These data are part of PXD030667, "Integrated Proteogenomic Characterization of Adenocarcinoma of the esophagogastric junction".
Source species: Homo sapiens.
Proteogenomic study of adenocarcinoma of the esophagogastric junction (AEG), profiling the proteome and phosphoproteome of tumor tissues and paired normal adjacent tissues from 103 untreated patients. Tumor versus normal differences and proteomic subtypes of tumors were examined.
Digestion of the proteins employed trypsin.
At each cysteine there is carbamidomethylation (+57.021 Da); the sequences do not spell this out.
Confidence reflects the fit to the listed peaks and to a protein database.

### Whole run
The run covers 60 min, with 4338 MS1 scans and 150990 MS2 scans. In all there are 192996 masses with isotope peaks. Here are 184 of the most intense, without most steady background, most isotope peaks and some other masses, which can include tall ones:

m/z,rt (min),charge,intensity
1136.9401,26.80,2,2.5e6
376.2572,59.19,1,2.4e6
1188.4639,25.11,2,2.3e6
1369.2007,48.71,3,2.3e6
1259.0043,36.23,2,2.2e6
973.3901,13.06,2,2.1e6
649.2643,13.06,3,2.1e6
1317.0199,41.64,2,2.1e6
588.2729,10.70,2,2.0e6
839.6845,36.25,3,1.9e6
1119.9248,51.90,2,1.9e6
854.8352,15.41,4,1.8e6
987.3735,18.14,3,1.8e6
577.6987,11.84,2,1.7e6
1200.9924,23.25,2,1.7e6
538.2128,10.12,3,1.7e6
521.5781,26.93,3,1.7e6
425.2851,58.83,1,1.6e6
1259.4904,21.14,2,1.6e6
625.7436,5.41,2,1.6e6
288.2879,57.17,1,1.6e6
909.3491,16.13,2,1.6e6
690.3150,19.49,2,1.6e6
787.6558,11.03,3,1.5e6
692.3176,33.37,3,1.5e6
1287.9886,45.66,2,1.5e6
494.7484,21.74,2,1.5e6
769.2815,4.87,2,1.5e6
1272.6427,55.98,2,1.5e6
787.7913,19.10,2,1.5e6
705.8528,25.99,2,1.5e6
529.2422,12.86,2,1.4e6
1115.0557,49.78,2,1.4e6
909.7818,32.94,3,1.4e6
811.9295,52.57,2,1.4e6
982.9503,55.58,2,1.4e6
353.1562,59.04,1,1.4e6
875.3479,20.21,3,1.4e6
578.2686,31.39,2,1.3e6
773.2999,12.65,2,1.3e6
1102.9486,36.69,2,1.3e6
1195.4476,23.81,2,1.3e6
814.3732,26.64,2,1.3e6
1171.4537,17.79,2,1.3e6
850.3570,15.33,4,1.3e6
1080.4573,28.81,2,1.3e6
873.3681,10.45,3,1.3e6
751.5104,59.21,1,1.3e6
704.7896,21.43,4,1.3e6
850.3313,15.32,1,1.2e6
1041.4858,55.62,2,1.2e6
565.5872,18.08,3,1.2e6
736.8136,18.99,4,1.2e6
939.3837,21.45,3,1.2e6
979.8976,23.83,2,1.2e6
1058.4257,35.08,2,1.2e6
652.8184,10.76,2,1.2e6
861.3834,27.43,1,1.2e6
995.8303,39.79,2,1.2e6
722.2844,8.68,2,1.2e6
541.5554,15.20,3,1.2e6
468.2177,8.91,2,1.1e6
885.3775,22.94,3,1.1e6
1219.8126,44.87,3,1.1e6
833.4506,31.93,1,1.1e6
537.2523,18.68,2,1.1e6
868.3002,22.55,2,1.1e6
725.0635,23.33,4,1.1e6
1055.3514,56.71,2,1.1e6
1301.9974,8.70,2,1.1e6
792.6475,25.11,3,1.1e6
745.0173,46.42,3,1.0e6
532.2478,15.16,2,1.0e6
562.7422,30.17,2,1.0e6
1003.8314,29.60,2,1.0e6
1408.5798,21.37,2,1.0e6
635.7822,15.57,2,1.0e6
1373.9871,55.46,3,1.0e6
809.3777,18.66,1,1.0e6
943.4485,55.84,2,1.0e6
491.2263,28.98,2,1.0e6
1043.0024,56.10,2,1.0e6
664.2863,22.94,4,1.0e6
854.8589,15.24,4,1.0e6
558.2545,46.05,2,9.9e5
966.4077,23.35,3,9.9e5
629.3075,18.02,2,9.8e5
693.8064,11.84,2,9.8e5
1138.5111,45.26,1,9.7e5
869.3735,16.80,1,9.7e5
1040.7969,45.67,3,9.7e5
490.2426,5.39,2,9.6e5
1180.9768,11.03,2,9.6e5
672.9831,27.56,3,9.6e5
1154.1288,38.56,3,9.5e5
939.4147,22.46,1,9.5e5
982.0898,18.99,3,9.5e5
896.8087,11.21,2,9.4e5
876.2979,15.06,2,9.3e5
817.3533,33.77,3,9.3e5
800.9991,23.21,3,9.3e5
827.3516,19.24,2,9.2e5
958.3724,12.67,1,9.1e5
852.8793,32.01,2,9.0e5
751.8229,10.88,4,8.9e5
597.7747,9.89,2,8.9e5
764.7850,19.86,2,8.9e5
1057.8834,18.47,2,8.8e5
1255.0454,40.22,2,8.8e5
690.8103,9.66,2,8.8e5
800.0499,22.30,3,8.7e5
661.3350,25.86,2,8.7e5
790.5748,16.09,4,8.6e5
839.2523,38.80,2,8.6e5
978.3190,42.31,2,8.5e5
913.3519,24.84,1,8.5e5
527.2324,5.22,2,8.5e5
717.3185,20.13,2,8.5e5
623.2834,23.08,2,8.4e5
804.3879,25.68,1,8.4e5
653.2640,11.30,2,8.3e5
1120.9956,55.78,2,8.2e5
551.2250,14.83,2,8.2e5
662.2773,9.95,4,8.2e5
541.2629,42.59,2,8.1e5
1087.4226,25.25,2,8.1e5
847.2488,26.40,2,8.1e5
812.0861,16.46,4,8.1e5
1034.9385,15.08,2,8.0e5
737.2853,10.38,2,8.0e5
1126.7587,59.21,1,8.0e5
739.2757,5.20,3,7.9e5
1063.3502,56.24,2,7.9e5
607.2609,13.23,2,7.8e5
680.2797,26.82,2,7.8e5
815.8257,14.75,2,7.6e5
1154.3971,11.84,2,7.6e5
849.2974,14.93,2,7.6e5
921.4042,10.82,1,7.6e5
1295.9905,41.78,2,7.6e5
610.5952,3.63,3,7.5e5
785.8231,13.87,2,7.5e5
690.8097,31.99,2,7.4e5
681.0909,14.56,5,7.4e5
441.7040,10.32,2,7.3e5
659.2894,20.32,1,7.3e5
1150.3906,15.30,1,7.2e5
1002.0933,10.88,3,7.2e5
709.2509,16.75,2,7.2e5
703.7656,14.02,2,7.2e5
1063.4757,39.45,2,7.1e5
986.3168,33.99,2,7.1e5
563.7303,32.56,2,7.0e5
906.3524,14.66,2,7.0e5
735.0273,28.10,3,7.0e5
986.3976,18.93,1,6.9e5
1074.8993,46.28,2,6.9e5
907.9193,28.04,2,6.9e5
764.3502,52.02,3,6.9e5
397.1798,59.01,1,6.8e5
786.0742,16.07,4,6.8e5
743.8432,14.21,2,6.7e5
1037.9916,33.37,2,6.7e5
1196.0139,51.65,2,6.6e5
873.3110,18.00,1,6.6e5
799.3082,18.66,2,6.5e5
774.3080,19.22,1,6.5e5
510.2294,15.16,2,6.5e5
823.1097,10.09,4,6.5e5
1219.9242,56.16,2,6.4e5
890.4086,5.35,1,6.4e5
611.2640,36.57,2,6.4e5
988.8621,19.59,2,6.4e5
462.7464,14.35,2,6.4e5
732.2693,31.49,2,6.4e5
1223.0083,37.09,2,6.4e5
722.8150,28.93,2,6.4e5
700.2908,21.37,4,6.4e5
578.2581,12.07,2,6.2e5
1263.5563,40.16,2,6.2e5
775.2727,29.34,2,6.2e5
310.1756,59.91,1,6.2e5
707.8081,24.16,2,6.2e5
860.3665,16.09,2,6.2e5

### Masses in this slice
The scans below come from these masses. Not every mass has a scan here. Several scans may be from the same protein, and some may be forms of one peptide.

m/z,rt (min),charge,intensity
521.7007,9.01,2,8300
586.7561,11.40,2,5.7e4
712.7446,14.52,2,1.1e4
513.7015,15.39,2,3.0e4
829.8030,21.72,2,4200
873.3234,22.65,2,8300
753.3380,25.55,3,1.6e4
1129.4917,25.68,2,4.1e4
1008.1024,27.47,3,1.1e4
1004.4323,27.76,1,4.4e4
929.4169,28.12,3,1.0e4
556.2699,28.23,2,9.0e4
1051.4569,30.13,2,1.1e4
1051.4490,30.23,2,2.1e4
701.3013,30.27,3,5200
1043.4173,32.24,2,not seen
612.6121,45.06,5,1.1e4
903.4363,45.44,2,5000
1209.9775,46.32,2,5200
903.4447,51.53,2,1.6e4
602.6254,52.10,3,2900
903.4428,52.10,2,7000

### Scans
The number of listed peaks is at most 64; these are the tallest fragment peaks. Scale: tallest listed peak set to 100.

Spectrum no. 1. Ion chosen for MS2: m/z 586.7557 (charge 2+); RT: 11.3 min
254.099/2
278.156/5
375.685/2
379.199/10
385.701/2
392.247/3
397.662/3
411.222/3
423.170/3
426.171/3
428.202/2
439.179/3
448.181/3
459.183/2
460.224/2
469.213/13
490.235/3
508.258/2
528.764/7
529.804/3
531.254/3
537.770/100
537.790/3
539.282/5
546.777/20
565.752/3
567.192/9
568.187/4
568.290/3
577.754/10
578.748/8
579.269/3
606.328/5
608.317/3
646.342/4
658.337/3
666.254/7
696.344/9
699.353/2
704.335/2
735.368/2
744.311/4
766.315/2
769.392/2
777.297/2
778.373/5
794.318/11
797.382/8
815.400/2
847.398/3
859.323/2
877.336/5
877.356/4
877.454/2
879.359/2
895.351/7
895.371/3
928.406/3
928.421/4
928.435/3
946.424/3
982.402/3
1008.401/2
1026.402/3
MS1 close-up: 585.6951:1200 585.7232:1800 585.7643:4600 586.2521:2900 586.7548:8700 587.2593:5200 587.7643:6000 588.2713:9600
Top hit: RAS(ph)GDVQTMK (confidence 0.99)
Assignments: y(2) 278.156, y(3) 379.199, b(7)^2+ 397.662, b(8)-H2O^2+ 439.179, b(8)^2+ 448.181, internal VQTM 460.224, b(5)-H3PO4 469.213, y(4)-NH3 490.235, p-H3PO4^2+ 537.770, b(5) 567.192, b(6)-H3PO4 568.290, p-H2O^2+ 577.754, y(5) 606.328, b(6) 666.254, b(7)-H3PO4 696.344, y(6)-NH3 704.335, b(7)-NH3 777.297, y(7) 778.373, b(7) 794.318, b(8)-H3PO4 797.382, y(8)-H3PO4 847.398, b(8)-H2O 877.356, b(8) 895.371, b(9)-H3PO4 928.435, b(9)-H2O 1008.401, b(9) 1026.402

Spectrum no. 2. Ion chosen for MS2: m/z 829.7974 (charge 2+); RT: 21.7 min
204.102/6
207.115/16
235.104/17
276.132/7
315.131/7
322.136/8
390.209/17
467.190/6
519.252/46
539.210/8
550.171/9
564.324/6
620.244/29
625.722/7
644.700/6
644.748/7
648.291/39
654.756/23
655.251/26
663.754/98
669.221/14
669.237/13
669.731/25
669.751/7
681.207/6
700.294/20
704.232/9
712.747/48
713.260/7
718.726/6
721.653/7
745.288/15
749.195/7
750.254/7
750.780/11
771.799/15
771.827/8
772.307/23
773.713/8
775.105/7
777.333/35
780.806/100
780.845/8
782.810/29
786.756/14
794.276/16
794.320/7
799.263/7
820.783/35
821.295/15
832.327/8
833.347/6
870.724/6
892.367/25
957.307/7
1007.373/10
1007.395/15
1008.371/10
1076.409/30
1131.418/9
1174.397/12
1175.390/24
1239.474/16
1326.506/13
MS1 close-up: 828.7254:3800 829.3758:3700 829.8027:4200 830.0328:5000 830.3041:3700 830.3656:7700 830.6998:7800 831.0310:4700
Top hit: AYSYS(ph)DDEEETNR (confidence 0.99)
Assignments: a(2) 207.115, b(2) 235.104, b(3) 322.136, y(3) 390.209, b(4)-H2O 467.190, y(4) 519.252, y(10)-H3PO4^2+ 620.244, y(5) 648.291, y(11)-H3PO4^2+ 663.754, y(10)^2+ 669.237, y(11)-NH3^2+ 704.232, y(11)^2+ 712.747, y(12)-H3PO4^2+ 745.288, y(6) 777.333, p-H3PO4^2+ 780.806, y(12)^2+ 794.276, p-H2O^2+ 820.783, p-NH3^2+ 821.295, y(7) 892.367, y(8) 1007.395, y(9)-H3PO4 1076.409, y(9) 1174.397, y(10)-H3PO4 1239.474, y(11)-H3PO4 1326.506

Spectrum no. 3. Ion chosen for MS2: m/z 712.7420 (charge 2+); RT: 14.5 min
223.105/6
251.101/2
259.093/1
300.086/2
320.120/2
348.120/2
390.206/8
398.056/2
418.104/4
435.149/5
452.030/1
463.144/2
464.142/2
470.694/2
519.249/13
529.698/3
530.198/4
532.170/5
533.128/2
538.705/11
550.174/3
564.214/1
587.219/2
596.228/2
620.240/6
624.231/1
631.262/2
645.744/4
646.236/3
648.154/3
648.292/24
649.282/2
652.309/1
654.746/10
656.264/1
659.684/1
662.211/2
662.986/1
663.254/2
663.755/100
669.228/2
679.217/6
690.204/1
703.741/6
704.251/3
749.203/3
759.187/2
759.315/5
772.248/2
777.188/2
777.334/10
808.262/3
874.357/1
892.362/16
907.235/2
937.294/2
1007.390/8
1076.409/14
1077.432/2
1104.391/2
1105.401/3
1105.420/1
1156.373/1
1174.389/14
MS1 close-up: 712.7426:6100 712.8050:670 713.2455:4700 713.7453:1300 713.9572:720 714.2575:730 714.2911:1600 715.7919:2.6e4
Relative to scan 2, the neutral mass is about 234.11 Da lighter. The peaks in common include that scan's y(3), y(4), y(5), y(6), y(7), y(8), y(9) and y(10)^2+.
Top hit: SYS(ph)DDEEETNR (confidence 0.99)
Assignments: a(2) 223.105, b(2) 251.101, internal EE 259.093, b(3)-H3PO4 320.120, y(3) 390.206, internal S(ph)DD 398.056, b(3) 418.104, b(4)-H3PO4 435.149, y(4) 519.249, b(4) 533.128, y(9)-H3PO4^2+ 538.705, b(5)-H3PO4 550.174, y(10)-H3PO4^2+ 620.240, y(5)-NH3 631.262, b(5) 648.154, y(5) 648.292, p-H3PO4^2+ 663.755, y(10)^2+ 669.228, b(6)-H3PO4 679.217, p-H2O^2+ 703.741, a(6) 749.203, b(6)-H2O 759.187, y(6)-H2O 759.315, b(6) 777.188, y(6) 777.334, b(7)-H3PO4 808.262, y(7)-H2O 874.357, y(7) 892.362, b(8)-H3PO4 937.294, y(8) 1007.390, y(9)-H3PO4 1076.409, y(9)-H2O 1156.373, y(9) 1174.389

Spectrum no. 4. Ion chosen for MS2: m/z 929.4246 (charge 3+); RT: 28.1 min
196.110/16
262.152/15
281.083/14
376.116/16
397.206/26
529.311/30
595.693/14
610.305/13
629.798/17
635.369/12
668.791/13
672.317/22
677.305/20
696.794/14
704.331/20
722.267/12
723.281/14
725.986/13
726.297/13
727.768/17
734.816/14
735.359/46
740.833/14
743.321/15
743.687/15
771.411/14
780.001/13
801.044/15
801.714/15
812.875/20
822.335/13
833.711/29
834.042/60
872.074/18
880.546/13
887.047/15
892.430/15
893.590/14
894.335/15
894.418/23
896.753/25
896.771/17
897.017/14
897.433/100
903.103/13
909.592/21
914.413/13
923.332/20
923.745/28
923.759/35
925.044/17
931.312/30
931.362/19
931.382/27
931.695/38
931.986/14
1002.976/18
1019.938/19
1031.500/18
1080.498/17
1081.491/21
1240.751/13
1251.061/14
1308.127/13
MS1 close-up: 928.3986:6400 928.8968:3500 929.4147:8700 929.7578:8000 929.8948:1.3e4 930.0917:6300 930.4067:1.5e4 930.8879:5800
Top hit: SSLPLDHGSPAQENPESEKSS(ph)PAVSR (confidence 0.35); SSLPLDHGSPAQENPESEKS(ph)SPAVSR (confidence 0.15); SSLPLDHGSPAQENPES(ph)EKSSPAVSR (confidence 0.10)
These differ only in where the modification sits.
Assignments, taking the likeliest candidate: y(2) 262.152, y(5) 529.311, y(12)-NH3^2+ 668.791, y(12)^2+ 677.305, y(23)^3+ 833.711, y(23)^3+ M+1 834.042, b(9) 894.418, p-H3PO4^3+ 896.771, p-NH3^3+ 923.745, b(21)-H3PO4^2+ 1080.498

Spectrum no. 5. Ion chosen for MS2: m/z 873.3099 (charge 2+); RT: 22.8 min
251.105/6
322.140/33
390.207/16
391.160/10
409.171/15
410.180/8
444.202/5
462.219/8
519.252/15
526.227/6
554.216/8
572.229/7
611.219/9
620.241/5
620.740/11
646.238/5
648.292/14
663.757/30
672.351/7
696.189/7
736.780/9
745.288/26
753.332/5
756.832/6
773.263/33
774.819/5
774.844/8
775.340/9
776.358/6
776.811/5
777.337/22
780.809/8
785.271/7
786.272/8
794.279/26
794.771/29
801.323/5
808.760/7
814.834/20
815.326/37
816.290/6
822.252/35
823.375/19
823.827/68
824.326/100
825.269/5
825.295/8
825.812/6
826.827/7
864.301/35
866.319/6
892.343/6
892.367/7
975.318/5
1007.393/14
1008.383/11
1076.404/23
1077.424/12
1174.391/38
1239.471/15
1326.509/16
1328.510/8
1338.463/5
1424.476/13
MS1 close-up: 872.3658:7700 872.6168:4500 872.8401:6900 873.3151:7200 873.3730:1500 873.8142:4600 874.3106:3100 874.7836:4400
Against scan 2, the neutral mass is about 87.02 Da heavier. The peaks in common include scan 2's y(3), y(4), y(5), y(6), y(7), y(8), y(9) and y(12)^2+. Shifted by that mass: that scan's b(3) to 409.171 (b(4) here).
Top hit: SAYSYS(ph)DDEEETNR (confidence 0.99)
Assignments: internal YS 251.105, b(3) 322.140, y(3) 390.207, b(4)-H2O 391.160, b(4) 409.171, y(4) 519.252, b(5)-H2O 554.216, b(5) 572.229, y(10)-H3PO4^2+ 620.241, y(5) 648.292, y(11)-H3PO4^2+ 663.757, y(12)-H3PO4^2+ 745.288, y(6) 777.337, y(13)-H3PO4^2+ 780.809, y(12)-H2O^2+ 785.271, y(12)^2+ 794.279, p-H3PO4^2+ 824.326, p-H2O^2+ 864.301, y(7) 892.367, y(8) 1007.393, y(9)-H3PO4 1076.404, y(9) 1174.391, y(10)-H3PO4 1239.471, y(11)-H3PO4 1326.509, y(11) 1424.476

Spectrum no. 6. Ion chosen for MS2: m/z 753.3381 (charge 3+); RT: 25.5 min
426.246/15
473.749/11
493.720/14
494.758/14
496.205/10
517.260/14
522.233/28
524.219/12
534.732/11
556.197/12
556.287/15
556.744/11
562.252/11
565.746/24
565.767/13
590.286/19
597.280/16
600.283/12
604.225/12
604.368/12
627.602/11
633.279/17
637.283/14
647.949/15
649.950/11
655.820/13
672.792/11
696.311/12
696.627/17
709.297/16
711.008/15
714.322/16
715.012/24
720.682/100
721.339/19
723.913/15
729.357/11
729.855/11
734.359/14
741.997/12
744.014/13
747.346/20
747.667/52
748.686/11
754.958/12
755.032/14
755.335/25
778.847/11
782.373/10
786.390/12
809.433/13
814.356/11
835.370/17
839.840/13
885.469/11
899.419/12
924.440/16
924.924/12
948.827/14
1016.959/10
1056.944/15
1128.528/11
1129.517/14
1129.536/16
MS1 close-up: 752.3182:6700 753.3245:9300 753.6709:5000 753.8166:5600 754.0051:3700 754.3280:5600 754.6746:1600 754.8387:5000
Top hit: RS(ph)SLPLDHGSPAQENPESEK (confidence 0.50); RSS(ph)LPLDHGSPAQENPESEK (confidence 0.40)
These differ only in where the modification sits.
Assignments, taking the likeliest candidate: b(4)-H3PO4 426.246, b(8)^2+ 493.720, b(9)^2+ 522.233, b(4) 524.219, b(10)-H2O^2+ 556.744, b(10)^2+ 565.746, y(13)-H2O^2+ 696.311, p-H3PO4^3+ 720.682, b(14)-H3PO4^2+ 729.357, b(14)-H3PO4^2+ M+1 729.855, b(6) 734.359, p-H2O^3+ 747.346, p-NH3^3+ 747.667, b(15)-H3PO4^2+ 786.390, y(7)-H2O 814.356, b(15)^2+ 835.370, b(17)-H3PO4^2+ 899.419, y(17)^2+ 924.440, y(10) 1128.528

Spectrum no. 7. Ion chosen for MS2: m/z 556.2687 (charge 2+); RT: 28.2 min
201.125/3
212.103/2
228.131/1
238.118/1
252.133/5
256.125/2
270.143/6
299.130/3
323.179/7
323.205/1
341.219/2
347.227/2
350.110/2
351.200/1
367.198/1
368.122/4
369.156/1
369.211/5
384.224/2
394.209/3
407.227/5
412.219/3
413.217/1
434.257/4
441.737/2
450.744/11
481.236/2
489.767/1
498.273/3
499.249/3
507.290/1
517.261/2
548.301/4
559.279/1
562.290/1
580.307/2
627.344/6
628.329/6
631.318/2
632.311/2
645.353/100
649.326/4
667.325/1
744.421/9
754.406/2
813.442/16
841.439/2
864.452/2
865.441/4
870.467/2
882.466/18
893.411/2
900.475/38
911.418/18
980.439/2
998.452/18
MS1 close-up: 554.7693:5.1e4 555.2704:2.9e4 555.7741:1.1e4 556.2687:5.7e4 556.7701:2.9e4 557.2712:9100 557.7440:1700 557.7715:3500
Top hit: ISS(ph)VPNSLSK (confidence 0.99)
Assignments: b(2) 201.125, internal PN 212.103, b(3)-H3PO4 270.143, y(6)^2+ 323.179, y(3) 347.227, b(3)-H2O 350.110, b(3) 368.122, b(4)-H3PO4 369.211, y(8)-H3PO4^2+ 407.227, internal PNSL 412.219, y(4) 434.257, y(9)-H3PO4^2+ 450.744, internal PNSLS 499.249, y(5) 548.301, b(6)-H3PO4 580.307, y(6)-H2O 627.344, y(6)-NH3 628.329, y(6) 645.353, y(7) 744.421, y(8)-H3PO4 813.442, y(8)-H2O 893.411, y(9)-H3PO4 900.475, y(8) 911.418, y(9)-H2O 980.439, y(9) 998.452

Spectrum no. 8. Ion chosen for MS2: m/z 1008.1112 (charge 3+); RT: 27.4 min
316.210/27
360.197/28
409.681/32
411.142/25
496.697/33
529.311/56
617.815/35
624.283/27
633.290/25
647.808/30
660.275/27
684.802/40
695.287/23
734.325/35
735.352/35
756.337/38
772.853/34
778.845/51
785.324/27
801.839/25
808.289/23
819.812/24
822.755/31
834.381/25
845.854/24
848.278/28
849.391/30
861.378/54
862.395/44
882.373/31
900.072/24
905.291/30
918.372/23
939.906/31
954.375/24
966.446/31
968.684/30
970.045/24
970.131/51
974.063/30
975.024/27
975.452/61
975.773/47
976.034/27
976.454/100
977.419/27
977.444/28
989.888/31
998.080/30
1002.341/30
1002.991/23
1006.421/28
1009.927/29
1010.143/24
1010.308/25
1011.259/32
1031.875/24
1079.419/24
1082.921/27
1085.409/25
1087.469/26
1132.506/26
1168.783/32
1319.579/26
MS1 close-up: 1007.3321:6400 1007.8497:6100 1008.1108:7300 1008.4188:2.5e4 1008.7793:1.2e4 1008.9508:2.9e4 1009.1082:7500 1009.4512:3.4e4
Top hit: no confident match

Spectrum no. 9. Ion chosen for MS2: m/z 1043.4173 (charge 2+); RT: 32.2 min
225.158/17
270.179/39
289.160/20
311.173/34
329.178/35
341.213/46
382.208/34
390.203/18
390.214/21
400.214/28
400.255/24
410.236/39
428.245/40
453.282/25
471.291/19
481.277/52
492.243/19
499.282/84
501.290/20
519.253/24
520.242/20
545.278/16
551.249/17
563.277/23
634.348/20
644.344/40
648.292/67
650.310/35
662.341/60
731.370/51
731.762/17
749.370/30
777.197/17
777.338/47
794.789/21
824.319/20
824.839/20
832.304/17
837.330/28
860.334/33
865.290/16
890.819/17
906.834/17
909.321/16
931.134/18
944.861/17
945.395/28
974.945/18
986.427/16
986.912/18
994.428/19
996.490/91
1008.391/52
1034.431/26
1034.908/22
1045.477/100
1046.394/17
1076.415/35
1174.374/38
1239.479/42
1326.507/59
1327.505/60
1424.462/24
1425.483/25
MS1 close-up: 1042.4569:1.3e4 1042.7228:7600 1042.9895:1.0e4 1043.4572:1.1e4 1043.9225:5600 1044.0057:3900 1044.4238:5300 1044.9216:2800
Compared with scan 5, the neutral mass is about 340.21 Da heavier. Recurring here: that scan's y(3), y(4), y(5), y(6), y(9) and y(11). Moved by the same mass: that scan's b(3) to 662.341 (b(7) here), b(4) to 749.370 (b(8) here).
Top hit: VAVASAYSYS(ph)DDEEETNR (confidence 0.99)
Assignments: b(3) 270.179, y(2) 289.160, internal AVAS 329.178, b(4) 341.213, y(3) 390.214, b(5)-H2O 410.236, b(5) 428.245, b(6)-H2O 481.277, b(6) 499.282, y(4) 519.253, a(7) 634.348, b(7)-H2O 644.344, y(5) 648.292, b(7) 662.341, b(8)-H2O 731.370, b(8) 749.370, y(6) 777.338, y(14)-H3PO4^2+ 824.319, p-H3PO4^2+ 994.428, p-H2O^2+ 1034.431, p-NH3^2+ 1034.908, y(9)-H3PO4 1076.415, y(9) 1174.374, y(10)-H3PO4 1239.479, y(11)-H3PO4 1326.507, y(11)-H3PO4 M+1 1327.505, y(11) 1424.462

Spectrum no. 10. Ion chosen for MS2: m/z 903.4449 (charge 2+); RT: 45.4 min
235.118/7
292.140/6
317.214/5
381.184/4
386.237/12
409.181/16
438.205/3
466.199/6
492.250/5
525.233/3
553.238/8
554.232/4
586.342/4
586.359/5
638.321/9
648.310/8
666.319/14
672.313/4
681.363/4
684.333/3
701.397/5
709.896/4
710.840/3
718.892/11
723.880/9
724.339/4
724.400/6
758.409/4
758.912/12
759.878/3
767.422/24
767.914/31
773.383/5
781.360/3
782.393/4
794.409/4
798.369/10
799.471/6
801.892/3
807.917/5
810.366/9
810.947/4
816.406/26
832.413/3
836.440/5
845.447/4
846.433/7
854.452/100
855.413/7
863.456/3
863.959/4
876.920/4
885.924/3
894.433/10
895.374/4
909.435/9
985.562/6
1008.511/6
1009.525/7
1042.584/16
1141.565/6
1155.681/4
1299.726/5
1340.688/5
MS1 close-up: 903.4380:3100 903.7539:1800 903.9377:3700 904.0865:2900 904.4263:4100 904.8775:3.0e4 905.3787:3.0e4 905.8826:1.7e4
Top hit: SSPHGSLGSVVNSLS(ph)GLK (confidence 0.85); SSPHGSLGSVVNS(ph)LSGLK (confidence 0.15)
These differ only in where the modification sits.
Assignments, taking the likeliest candidate: internal PH 235.118, internal PHG 292.140, y(3) 317.214, a(4) 381.184, y(4)-H3PO4 386.237, b(4) 409.181, a(5) 438.205, b(5) 466.199, b(6) 553.238, y(6)-H3PO4 586.359, a(7) 638.321, b(7)-H2O 648.310, b(7) 666.319, y(6) 684.333, y(15)-H3PO4^2+ 718.892, y(16)-H3PO4^2+ 767.422, y(7)-NH3 781.360, y(7) 798.369, y(8)-H3PO4 799.471, b(9) 810.366, y(17)-H3PO4^2+ 810.947, y(16)^2+ 816.406, p-H3PO4^2+ 854.452, p-H2O^2+ 894.433, b(10) 909.435, y(10)-H3PO4 985.562, b(11) 1008.511, y(11)-H3PO4 1042.584, y(12)-H3PO4 1155.681, y(14)-H3PO4 1299.726, y(13) 1340.688

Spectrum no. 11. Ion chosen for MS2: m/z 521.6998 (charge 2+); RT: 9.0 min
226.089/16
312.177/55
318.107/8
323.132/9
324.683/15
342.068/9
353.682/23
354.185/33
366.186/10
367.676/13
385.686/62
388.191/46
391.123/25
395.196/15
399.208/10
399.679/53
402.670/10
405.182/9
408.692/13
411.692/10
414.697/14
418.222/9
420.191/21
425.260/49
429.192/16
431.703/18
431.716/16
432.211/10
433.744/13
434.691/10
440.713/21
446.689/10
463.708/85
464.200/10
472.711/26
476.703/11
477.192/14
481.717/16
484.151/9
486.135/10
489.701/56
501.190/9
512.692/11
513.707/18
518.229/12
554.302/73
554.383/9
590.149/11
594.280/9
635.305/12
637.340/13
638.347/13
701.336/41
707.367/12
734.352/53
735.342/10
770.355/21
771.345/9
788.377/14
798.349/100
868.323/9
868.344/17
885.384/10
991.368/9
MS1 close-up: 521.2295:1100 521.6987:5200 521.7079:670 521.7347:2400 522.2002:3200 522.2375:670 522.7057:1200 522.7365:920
Top hit: SSS(ph)M(ox)ELHR (confidence 0.85); SS(ph)SM(ox)ELHR (confidence 0.10)
These differ only in where the modification sits.
Assignments, taking the likeliest candidate: y(2) 312.177, b(3) 342.068, y(6)-H3PO4^2+ 385.686, b(4)-H3PO4 391.123, y(3) 425.260, p-H3PO4^2+ 472.711, p-CH4SO^2+ 489.701, p-H2O^2+ 512.692, y(4) 554.302, y(5)-CH4SO 637.340, y(5) 701.336, y(6)-H3PO4 770.355

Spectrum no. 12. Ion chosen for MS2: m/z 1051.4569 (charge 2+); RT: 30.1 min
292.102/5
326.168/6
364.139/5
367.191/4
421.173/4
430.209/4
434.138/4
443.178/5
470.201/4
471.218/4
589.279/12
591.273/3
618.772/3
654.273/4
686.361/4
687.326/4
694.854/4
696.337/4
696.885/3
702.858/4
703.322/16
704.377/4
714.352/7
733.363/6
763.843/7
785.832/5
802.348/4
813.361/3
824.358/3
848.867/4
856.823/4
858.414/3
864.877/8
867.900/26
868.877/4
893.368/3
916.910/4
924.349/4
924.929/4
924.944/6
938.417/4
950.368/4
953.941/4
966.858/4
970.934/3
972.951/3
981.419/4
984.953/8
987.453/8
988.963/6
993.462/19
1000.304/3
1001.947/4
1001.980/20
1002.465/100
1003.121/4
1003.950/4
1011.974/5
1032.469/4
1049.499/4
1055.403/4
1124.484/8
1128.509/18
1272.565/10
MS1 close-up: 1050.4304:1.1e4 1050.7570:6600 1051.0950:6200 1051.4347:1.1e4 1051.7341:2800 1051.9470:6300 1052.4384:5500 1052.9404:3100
Top hit: S(ph)SLPLDHGSPAQENPESEK (confidence 0.80); SS(ph)LPLDHGSPAQENPESEK (confidence 0.10)
These differ only in where the modification sits.
Assignments, taking the likeliest candidate: internal PLD 326.168, b(4)-H3PO4 367.191, internal PESE 443.178, y(5) 589.279, y(6) 703.322, y(16)^2+ 867.900, p-H3PO4^2+ 1002.465, y(10) 1128.509, y(12) 1272.565

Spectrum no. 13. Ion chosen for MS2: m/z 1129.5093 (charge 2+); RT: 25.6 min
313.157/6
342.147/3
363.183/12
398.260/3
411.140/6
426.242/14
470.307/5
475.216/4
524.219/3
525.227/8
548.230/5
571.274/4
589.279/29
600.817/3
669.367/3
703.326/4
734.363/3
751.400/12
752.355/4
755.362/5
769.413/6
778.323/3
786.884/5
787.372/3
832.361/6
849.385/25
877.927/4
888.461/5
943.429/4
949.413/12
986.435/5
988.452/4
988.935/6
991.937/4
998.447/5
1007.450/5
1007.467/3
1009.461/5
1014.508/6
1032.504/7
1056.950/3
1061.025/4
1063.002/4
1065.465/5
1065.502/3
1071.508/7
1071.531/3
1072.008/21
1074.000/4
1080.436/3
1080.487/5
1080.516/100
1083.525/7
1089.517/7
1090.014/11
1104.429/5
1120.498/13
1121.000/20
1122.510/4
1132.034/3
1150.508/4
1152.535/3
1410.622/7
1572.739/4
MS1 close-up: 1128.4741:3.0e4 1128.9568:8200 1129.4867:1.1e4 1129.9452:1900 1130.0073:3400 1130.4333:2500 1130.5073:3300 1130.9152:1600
Top hit: RSS(ph)LPLDHGSPAQENPESEK (confidence 0.65); RS(ph)SLPLDHGSPAQENPESEK (confidence 0.30)
These differ only in where the modification sits.
Assignments, taking the likeliest candidate: b(3)-H3PO4 313.157, y(3) 363.183, b(3) 411.140, b(4)-H3PO4 426.242, b(4) 524.219, y(5)-H2O 571.274, y(5) 589.279, b(12)-H3PO4^2+ 600.817, y(6) 703.326, b(6) 734.363, b(7)-H3PO4 751.400, y(7) 832.361, b(7) 849.385, b(8)-H3PO4 888.461, b(8) 986.435, b(18)^2+ 991.937, b(19)-H3PO4^2+ 1007.467, b(10)-H3PO4 1032.504, p-H3PO4^2+ 1080.516, p-H2O^2+ 1120.498, p-NH3^2+ 1121.000

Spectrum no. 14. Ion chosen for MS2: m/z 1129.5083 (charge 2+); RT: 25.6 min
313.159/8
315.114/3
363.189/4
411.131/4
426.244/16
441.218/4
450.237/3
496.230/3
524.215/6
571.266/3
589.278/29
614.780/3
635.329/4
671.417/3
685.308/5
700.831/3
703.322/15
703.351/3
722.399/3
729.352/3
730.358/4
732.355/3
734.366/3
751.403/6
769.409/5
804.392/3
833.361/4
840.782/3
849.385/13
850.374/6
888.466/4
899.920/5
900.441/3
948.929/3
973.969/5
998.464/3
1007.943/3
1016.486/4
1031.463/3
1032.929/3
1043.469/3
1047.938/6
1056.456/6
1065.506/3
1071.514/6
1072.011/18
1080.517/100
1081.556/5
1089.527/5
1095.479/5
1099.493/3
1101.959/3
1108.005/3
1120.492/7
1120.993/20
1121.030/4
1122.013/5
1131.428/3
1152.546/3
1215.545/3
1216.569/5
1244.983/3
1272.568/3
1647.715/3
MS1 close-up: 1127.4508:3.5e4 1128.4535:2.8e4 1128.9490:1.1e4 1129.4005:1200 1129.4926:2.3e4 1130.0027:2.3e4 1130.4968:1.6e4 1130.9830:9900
Top hit: RSS(ph)LPLDHGSPAQENPESEK (confidence 0.75); RS(ph)SLPLDHGSPAQENPESEK (confidence 0.25)
These differ only in where the modification sits.
Assignments, taking the likeliest candidate: b(3)-H3PO4 313.159, y(3) 363.189, b(3) 411.131, b(4)-H3PO4 426.244, a(4) 496.230, b(4) 524.215, y(5)-H2O 571.266, y(5) 589.278, y(6)-H2O 685.308, y(6) 703.322, b(14)-H3PO4^2+ 729.352, b(6) 734.366, b(7)-H3PO4 751.403, b(7) 849.385, b(8)-H3PO4 888.466, y(18)^2+ 1007.943, y(9) 1031.463, b(9) 1043.469, b(19)-NH3^2+ 1047.938, b(19)^2+ 1056.456, p-H3PO4^2+ 1080.517, p-H2O^2+ 1120.492, p-NH3^2+ 1120.993, y(11) 1215.545, y(12) 1272.568

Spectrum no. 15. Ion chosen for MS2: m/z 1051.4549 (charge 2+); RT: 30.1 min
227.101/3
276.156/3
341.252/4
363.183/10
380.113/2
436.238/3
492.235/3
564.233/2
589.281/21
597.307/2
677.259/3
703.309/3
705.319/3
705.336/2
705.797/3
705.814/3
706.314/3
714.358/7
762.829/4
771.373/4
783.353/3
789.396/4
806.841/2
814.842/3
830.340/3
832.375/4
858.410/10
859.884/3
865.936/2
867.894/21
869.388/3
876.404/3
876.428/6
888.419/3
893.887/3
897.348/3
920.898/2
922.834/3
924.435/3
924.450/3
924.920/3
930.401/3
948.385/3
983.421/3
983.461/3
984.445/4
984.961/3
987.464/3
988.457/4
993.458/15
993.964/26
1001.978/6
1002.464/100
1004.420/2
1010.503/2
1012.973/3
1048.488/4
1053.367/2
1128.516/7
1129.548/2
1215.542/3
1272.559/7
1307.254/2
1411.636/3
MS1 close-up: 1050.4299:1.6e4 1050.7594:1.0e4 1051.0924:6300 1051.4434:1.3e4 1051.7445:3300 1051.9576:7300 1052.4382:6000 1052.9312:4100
Top hit: S(ph)SLPLDHGSPAQENPESEK (confidence 0.75); SS(ph)LPLDHGSPAQENPESEK (confidence 0.20)
These differ only in where the modification sits.
Assignments, taking the likeliest candidate: internal PE 227.101, y(2) 276.156, y(3) 363.183, y(4) 492.235, y(5) 589.281, y(13)^2+ 705.319, y(14)^2+ 762.829, b(8)-H3PO4 789.396, b(7) 830.340, y(7) 832.375, y(16)^2+ 867.894, b(9)-H3PO4 876.428, y(17)^2+ 924.435, p-H3PO4^2+ 1002.464, y(10) 1128.516, y(11) 1215.542, y(12) 1272.559

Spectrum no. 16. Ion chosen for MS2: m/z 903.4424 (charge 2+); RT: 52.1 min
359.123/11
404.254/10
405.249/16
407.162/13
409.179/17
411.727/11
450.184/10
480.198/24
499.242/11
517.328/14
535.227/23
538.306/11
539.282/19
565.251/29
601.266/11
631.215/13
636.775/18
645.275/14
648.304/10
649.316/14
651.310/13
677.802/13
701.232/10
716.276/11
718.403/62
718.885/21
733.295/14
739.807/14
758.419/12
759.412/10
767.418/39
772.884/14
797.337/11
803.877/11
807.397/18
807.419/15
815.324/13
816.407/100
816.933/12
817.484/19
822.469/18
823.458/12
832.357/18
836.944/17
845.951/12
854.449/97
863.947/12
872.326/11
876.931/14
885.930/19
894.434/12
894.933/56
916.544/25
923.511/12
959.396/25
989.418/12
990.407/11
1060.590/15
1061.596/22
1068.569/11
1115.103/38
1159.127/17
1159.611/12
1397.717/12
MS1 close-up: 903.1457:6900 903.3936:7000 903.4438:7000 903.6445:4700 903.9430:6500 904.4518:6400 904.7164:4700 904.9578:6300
Top hit: SSPHGS(ph)LGSVVNSLSGLK (confidence 0.98)
Assignments: y(4) 404.254, b(4) 409.179, y(5) 517.328, b(6)-H3PO4 535.227, b(13)-NH3^2+ 636.775, b(13)^2+ 645.275, b(7)-H3PO4 648.304, y(7) 718.403, y(15)-H3PO4^2+ 718.885, y(16)-H3PO4^2+ 767.418, y(16)-H2O^2+ 807.397, y(16)^2+ 816.407, y(8) 817.484, p-H3PO4^2+ 854.449, b(9)-H2O 872.326, p-H2O^2+ 894.434, p-NH3^2+ 894.933, y(9) 916.544, b(10) 989.418, y(11) 1060.590, y(14) 1397.717

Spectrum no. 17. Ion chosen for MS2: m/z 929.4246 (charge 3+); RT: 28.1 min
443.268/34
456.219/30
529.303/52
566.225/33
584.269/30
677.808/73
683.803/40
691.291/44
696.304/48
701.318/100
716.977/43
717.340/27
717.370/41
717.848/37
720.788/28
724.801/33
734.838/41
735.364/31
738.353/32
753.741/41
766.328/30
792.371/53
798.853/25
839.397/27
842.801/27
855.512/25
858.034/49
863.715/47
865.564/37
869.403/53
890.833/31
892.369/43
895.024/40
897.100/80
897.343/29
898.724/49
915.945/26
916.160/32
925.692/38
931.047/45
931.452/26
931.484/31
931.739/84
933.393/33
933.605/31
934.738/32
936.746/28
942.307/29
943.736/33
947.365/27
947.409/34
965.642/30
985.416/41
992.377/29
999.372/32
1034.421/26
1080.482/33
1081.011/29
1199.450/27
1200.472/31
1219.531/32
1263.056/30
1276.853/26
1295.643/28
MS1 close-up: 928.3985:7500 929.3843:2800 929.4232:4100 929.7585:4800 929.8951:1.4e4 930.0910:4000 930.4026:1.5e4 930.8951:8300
Top hit: SSLPLDHGSPAQENPESEKSS(ph)PAVSR (confidence 0.45); SSLPLDHGSPAQENPESEKS(ph)SPAVSR (confidence 0.10)
These differ only in where the modification sits.
Assignments, taking the likeliest candidate: y(8)^2+ 456.219, y(5) 529.303, y(6) 696.304, b(14)^2+ 717.340, b(14)^2+ M+1 717.848, y(7)-NH3 766.328, y(14)^2+ 798.853, b(21)-H3PO4^2+ 1080.482, b(24)^2+ 1263.056

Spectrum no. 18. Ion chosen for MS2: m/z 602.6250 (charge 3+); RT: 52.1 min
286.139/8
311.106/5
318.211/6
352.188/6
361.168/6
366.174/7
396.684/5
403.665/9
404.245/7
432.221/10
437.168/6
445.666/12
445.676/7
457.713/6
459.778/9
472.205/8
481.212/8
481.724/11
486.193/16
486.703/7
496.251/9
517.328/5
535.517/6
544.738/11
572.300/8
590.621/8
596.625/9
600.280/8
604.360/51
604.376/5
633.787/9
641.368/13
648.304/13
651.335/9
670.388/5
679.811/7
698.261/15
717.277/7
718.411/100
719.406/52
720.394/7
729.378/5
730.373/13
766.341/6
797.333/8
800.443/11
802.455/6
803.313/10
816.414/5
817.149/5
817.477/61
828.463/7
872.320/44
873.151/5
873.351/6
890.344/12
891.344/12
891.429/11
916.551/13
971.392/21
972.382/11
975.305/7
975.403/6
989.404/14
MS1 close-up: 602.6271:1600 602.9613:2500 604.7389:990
Same neutral mass as scan 16, in a different charge state and at about the same time. The peaks in common include scan 16's b(10), y(4), y(5), y(7), y(8), y(9) and y(16)^2+.
Top hit: SSPHGS(ph)LGSVVNSLSGLK (confidence 0.65); SS(ph)PHGSLGSVVNSLSGLK (confidence 0.25); S(ph)SPHGSLGSVVNSLSGLK (confidence 0.05)
These differ only in where the modification sits.
Assignments, taking the likeliest candidate: b(9)-H3PO4^2+ 396.684, y(4) 404.245, b(9)^2+ 445.676, y(5) 517.328, b(11)^2+ 544.738, p-H2O^3+ 596.625, y(6) 604.360, b(7)-H3PO4 648.304, y(7) 718.411, y(8)-NH3 800.443, b(8) 803.313, y(16)^2+ 816.414, y(8) 817.477, b(9)-H2O 872.320, b(9) 890.344, b(9) M+1 891.344, b(10)-H3PO4 891.429, y(9) 916.551, b(10)-H2O 971.392, b(10) 989.404

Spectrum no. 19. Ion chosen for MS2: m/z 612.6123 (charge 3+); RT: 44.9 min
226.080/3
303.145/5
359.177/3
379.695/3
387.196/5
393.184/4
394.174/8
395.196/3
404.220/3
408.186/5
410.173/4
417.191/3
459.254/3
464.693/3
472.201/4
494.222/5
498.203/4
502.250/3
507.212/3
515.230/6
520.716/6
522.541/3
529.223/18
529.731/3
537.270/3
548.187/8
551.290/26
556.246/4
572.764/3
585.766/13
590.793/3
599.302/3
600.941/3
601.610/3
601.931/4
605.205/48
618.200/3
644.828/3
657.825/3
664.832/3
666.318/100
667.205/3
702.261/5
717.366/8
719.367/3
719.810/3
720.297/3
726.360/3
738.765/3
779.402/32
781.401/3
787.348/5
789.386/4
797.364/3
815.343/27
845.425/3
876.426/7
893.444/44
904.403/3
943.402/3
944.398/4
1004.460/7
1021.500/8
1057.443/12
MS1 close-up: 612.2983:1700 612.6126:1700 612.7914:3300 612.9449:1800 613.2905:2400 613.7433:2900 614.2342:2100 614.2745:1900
Top hit: SHS(ph)VGGPLQNIDFTQR (confidence 0.55); S(ph)HSVGGPLQNIDFTQR (confidence 0.40)
These differ only in where the modification sits.
Assignments, taking the likeliest candidate: y(3)-NH3 387.196, b(4)-H3PO4 393.184, y(3) 404.220, b(9)^2+ 472.201, y(8)-H2O^2+ 502.250, b(10)-NH3^2+ 520.716, b(10)^2+ 529.223, b(5) 548.187, y(4) 551.290, b(11)^2+ 585.766, b(6) 605.205, y(11)^2+ 644.828, y(12)-NH3^2+ 664.832, y(5) 666.318, b(7) 702.261, b(8)-H3PO4 717.366, y(6) 779.402, a(8) 787.348, y(14)-H2O^2+ 797.364, b(8) 815.343, b(9)-H3PO4 845.425, y(7)-NH3 876.426, y(7) 893.444, b(9) 943.402, y(8) 1021.500, b(10) 1057.443

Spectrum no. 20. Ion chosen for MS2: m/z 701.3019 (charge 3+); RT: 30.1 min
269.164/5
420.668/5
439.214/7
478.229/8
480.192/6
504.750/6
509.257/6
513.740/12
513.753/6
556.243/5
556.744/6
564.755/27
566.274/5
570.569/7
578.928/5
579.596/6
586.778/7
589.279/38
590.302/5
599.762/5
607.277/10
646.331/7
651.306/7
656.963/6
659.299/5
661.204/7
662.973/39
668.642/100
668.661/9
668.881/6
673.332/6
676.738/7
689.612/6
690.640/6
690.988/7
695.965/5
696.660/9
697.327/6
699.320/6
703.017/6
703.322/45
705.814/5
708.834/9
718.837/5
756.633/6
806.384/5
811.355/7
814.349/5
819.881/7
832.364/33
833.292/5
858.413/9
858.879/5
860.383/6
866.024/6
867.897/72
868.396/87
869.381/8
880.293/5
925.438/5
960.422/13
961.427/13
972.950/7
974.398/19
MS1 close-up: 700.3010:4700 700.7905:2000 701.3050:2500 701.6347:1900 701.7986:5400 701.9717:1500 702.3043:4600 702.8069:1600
Top hit: S(ph)SLPLDHGSPAQENPESEK (confidence 0.55); SS(ph)LPLDHGSPAQENPESEK (confidence 0.30)
These differ only in where the modification sits.
Assignments, taking the likeliest candidate: y(10)-NH3^2+ 556.243, y(10)-NH3^2+ M+1 556.744, y(10)^2+ 564.755, y(5) 589.279, y(11)-NH3^2+ 599.762, internal PLDHGS 607.277, b(13)-H3PO4^2+ 651.306, p-H3PO4^3+ 668.642, y(6) 703.322, y(7)-H2O 814.349, y(7) 832.364, y(16)^2+ 867.897, y(16)^2+ M+1 868.396, y(8) 960.422, y(8) M+1 961.427, b(9) 974.398

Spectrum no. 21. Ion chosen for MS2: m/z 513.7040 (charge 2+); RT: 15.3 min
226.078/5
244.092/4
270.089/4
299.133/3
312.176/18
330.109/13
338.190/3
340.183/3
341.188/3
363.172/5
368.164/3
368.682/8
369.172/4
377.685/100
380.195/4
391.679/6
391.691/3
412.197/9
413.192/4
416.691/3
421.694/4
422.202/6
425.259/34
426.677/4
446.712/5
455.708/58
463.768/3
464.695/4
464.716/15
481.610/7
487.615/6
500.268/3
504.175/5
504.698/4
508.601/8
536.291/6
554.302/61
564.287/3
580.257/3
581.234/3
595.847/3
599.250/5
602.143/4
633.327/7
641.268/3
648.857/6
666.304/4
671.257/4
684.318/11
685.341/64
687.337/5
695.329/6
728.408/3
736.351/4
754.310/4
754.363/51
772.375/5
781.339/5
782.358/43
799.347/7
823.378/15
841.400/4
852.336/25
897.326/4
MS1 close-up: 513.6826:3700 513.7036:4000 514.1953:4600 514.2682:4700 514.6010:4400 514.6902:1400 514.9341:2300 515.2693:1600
Relative to scan 11, this peptide measures about 15.99 Da lighter. The peaks in common include that scan's y(2), y(3) and y(4). Shifted by that mass: that scan's y(5) to 685.341.
Top hit: SSS(ph)MELHR (confidence 0.99)
Assignments: b(3)-H3PO4 244.092, y(2) 312.176, y(6)-H3PO4^2+ 377.685, y(3) 425.259, y(6)^2+ 426.677, p-H3PO4^2+ 464.716, b(5)-H3PO4 504.175, p-H2O^2+ 504.698, y(4)-H2O 536.291, y(4) 554.302, y(5) 685.341, b(7)-H3PO4 754.310, y(6)-H3PO4 754.363, y(7)-H3PO4 841.400, y(6) 852.336

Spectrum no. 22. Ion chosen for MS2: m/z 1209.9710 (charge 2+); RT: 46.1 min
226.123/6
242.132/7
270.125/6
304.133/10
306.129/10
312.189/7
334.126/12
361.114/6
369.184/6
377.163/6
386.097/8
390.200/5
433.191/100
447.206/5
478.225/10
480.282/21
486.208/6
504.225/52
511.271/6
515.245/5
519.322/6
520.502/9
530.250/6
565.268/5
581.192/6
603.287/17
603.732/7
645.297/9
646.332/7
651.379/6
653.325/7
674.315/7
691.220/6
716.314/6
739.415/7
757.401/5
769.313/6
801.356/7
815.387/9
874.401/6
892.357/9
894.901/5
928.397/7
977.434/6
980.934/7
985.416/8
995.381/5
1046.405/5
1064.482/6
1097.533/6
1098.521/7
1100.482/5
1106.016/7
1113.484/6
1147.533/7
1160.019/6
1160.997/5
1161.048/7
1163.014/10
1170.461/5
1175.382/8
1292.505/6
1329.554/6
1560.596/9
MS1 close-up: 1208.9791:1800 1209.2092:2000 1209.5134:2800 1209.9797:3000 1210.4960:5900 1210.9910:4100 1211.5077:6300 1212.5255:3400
Top hit: M(ox)WVAVASAYS(ph)YSDDEEETNR (confidence 0.55); M(ox)WVAVASAYSYS(ph)DDEEETNR (confidence 0.30)
These differ only in where the modification sits.
Assignments, taking the likeliest candidate: b(2)-CH4SO 270.125, a(2) 306.129, b(2) 334.126, y(3) 390.200, b(3) 433.191, b(4)-H2O 486.208, b(4) 504.225, b(5) 603.287, y(7) 892.357, b(9)-H2O 977.434, b(10)-H3PO4 1064.482, p-H3PO4^2+ 1160.997, y(13)-H3PO4 1560.596

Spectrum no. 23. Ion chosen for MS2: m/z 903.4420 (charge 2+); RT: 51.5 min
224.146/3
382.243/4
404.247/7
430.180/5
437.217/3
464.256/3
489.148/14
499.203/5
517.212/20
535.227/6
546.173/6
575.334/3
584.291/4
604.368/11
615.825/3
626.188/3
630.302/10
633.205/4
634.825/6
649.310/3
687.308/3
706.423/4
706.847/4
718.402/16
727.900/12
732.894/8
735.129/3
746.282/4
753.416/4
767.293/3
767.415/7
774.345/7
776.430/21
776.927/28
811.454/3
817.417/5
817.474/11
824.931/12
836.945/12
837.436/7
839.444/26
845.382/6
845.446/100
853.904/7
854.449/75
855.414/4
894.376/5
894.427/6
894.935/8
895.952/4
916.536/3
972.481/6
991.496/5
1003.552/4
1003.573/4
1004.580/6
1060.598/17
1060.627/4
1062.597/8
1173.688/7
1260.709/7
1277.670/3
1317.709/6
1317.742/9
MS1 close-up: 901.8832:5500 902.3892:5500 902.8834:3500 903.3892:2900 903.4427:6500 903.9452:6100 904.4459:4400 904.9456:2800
The same precursor as scan 16. A modification may sit on another residue here, which would move the fragments between the two sites. The peaks in common include scan 16's y(4), y(7), y(8), y(9) and y(11).
Top hit: SS(ph)PHGSLGSVVNSLSGLK (confidence 0.55); S(ph)SPHGSLGSVVNSLSGLK (confidence 0.45)
These differ only in where the modification sits.
Assignments, taking the likeliest candidate: y(4) 404.247, b(4) 489.148, b(6)-H3PO4 535.227, b(5) 546.173, y(6) 604.368, b(6) 633.205, y(7) 718.402, y(15)^2+ 727.900, b(7) 746.282, y(16)-H2O^2+ 767.415, y(16)^2+ 776.430, y(16)^2+ M+1 776.927, y(8) 817.474, p-H3PO4^2+ 854.449, p-H2O^2+ 894.427, p-NH3^2+ 894.935, y(9) 916.536, y(10) 1003.573, y(11) 1060.598, y(12) 1173.688, y(13) 1260.709, y(14) 1317.742

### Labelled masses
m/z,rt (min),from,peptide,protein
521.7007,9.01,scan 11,SSS(ph)M(ox)ELHR (site uncertain),DENND4C
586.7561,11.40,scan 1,RAS(ph)GDVQTMK,DENND4C
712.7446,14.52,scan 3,SYS(ph)DDEEETNR,DENND4C
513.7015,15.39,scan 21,SSS(ph)MELHR,DENND4C
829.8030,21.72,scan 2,AYSYS(ph)DDEEETNR,DENND4C
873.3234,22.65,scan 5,SAYSYS(ph)DDEEETNR,DENND4C
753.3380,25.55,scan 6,RS(ph)SLPLDHGSPAQENPESEK (site uncertain),DENND4C
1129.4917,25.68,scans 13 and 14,RSS(ph)LPLDHGSPAQENPESEK (site uncertain),DENND4C
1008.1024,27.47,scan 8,unlabelled,-
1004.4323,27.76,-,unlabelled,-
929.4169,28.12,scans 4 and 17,SSLPLDHGSPAQENPESEKSS(ph)PAVSR (only a guess),"DENND4C, if the peptide is right"
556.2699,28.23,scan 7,ISS(ph)VPNSLSK,DENND4C
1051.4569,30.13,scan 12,S(ph)SLPLDHGSPAQENPESEK (site uncertain),DENND4C
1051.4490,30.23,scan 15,S(ph)SLPLDHGSPAQENPESEK (site uncertain),DENND4C
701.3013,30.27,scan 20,S(ph)SLPLDHGSPAQENPESEK (site uncertain),DENND4C
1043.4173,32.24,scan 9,VAVASAYSYS(ph)DDEEETNR,DENND4C
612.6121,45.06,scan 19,SHS(ph)VGGPLQNIDFTQR (site uncertain),DENND4C
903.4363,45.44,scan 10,SSPHGSLGSVVNSLS(ph)GLK (site uncertain),DENND4C
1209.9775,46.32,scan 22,M(ox)WVAVASAYS(ph)YSDDEEETNR (site uncertain),DENND4C
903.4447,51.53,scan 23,SS(ph)PHGSLGSVVNSLSGLK (site uncertain),DENND4C
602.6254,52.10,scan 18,SSPHGS(ph)LGSVVNSLSGLK (site uncertain),DENND4C
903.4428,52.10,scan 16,SSPHGS(ph)LGSVVNSLSGLK,DENND4C

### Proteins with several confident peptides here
- Scans 1, 2, 3, 5, 6, 7, 9, 10, 11, 12, 13, 14, 15, 16, 18, 19, 20, 21, 22 and 23: 12 peptides of DENN domain-containing protein 4C (DENND4C, Q5VZ89). These scans cover residues 1250-1257, 1276-1295, 1332-1349, 1376-1395, 1611-1630 and 1638-1653 of its 1909 residues. Scans 4 and 17 may belong here too.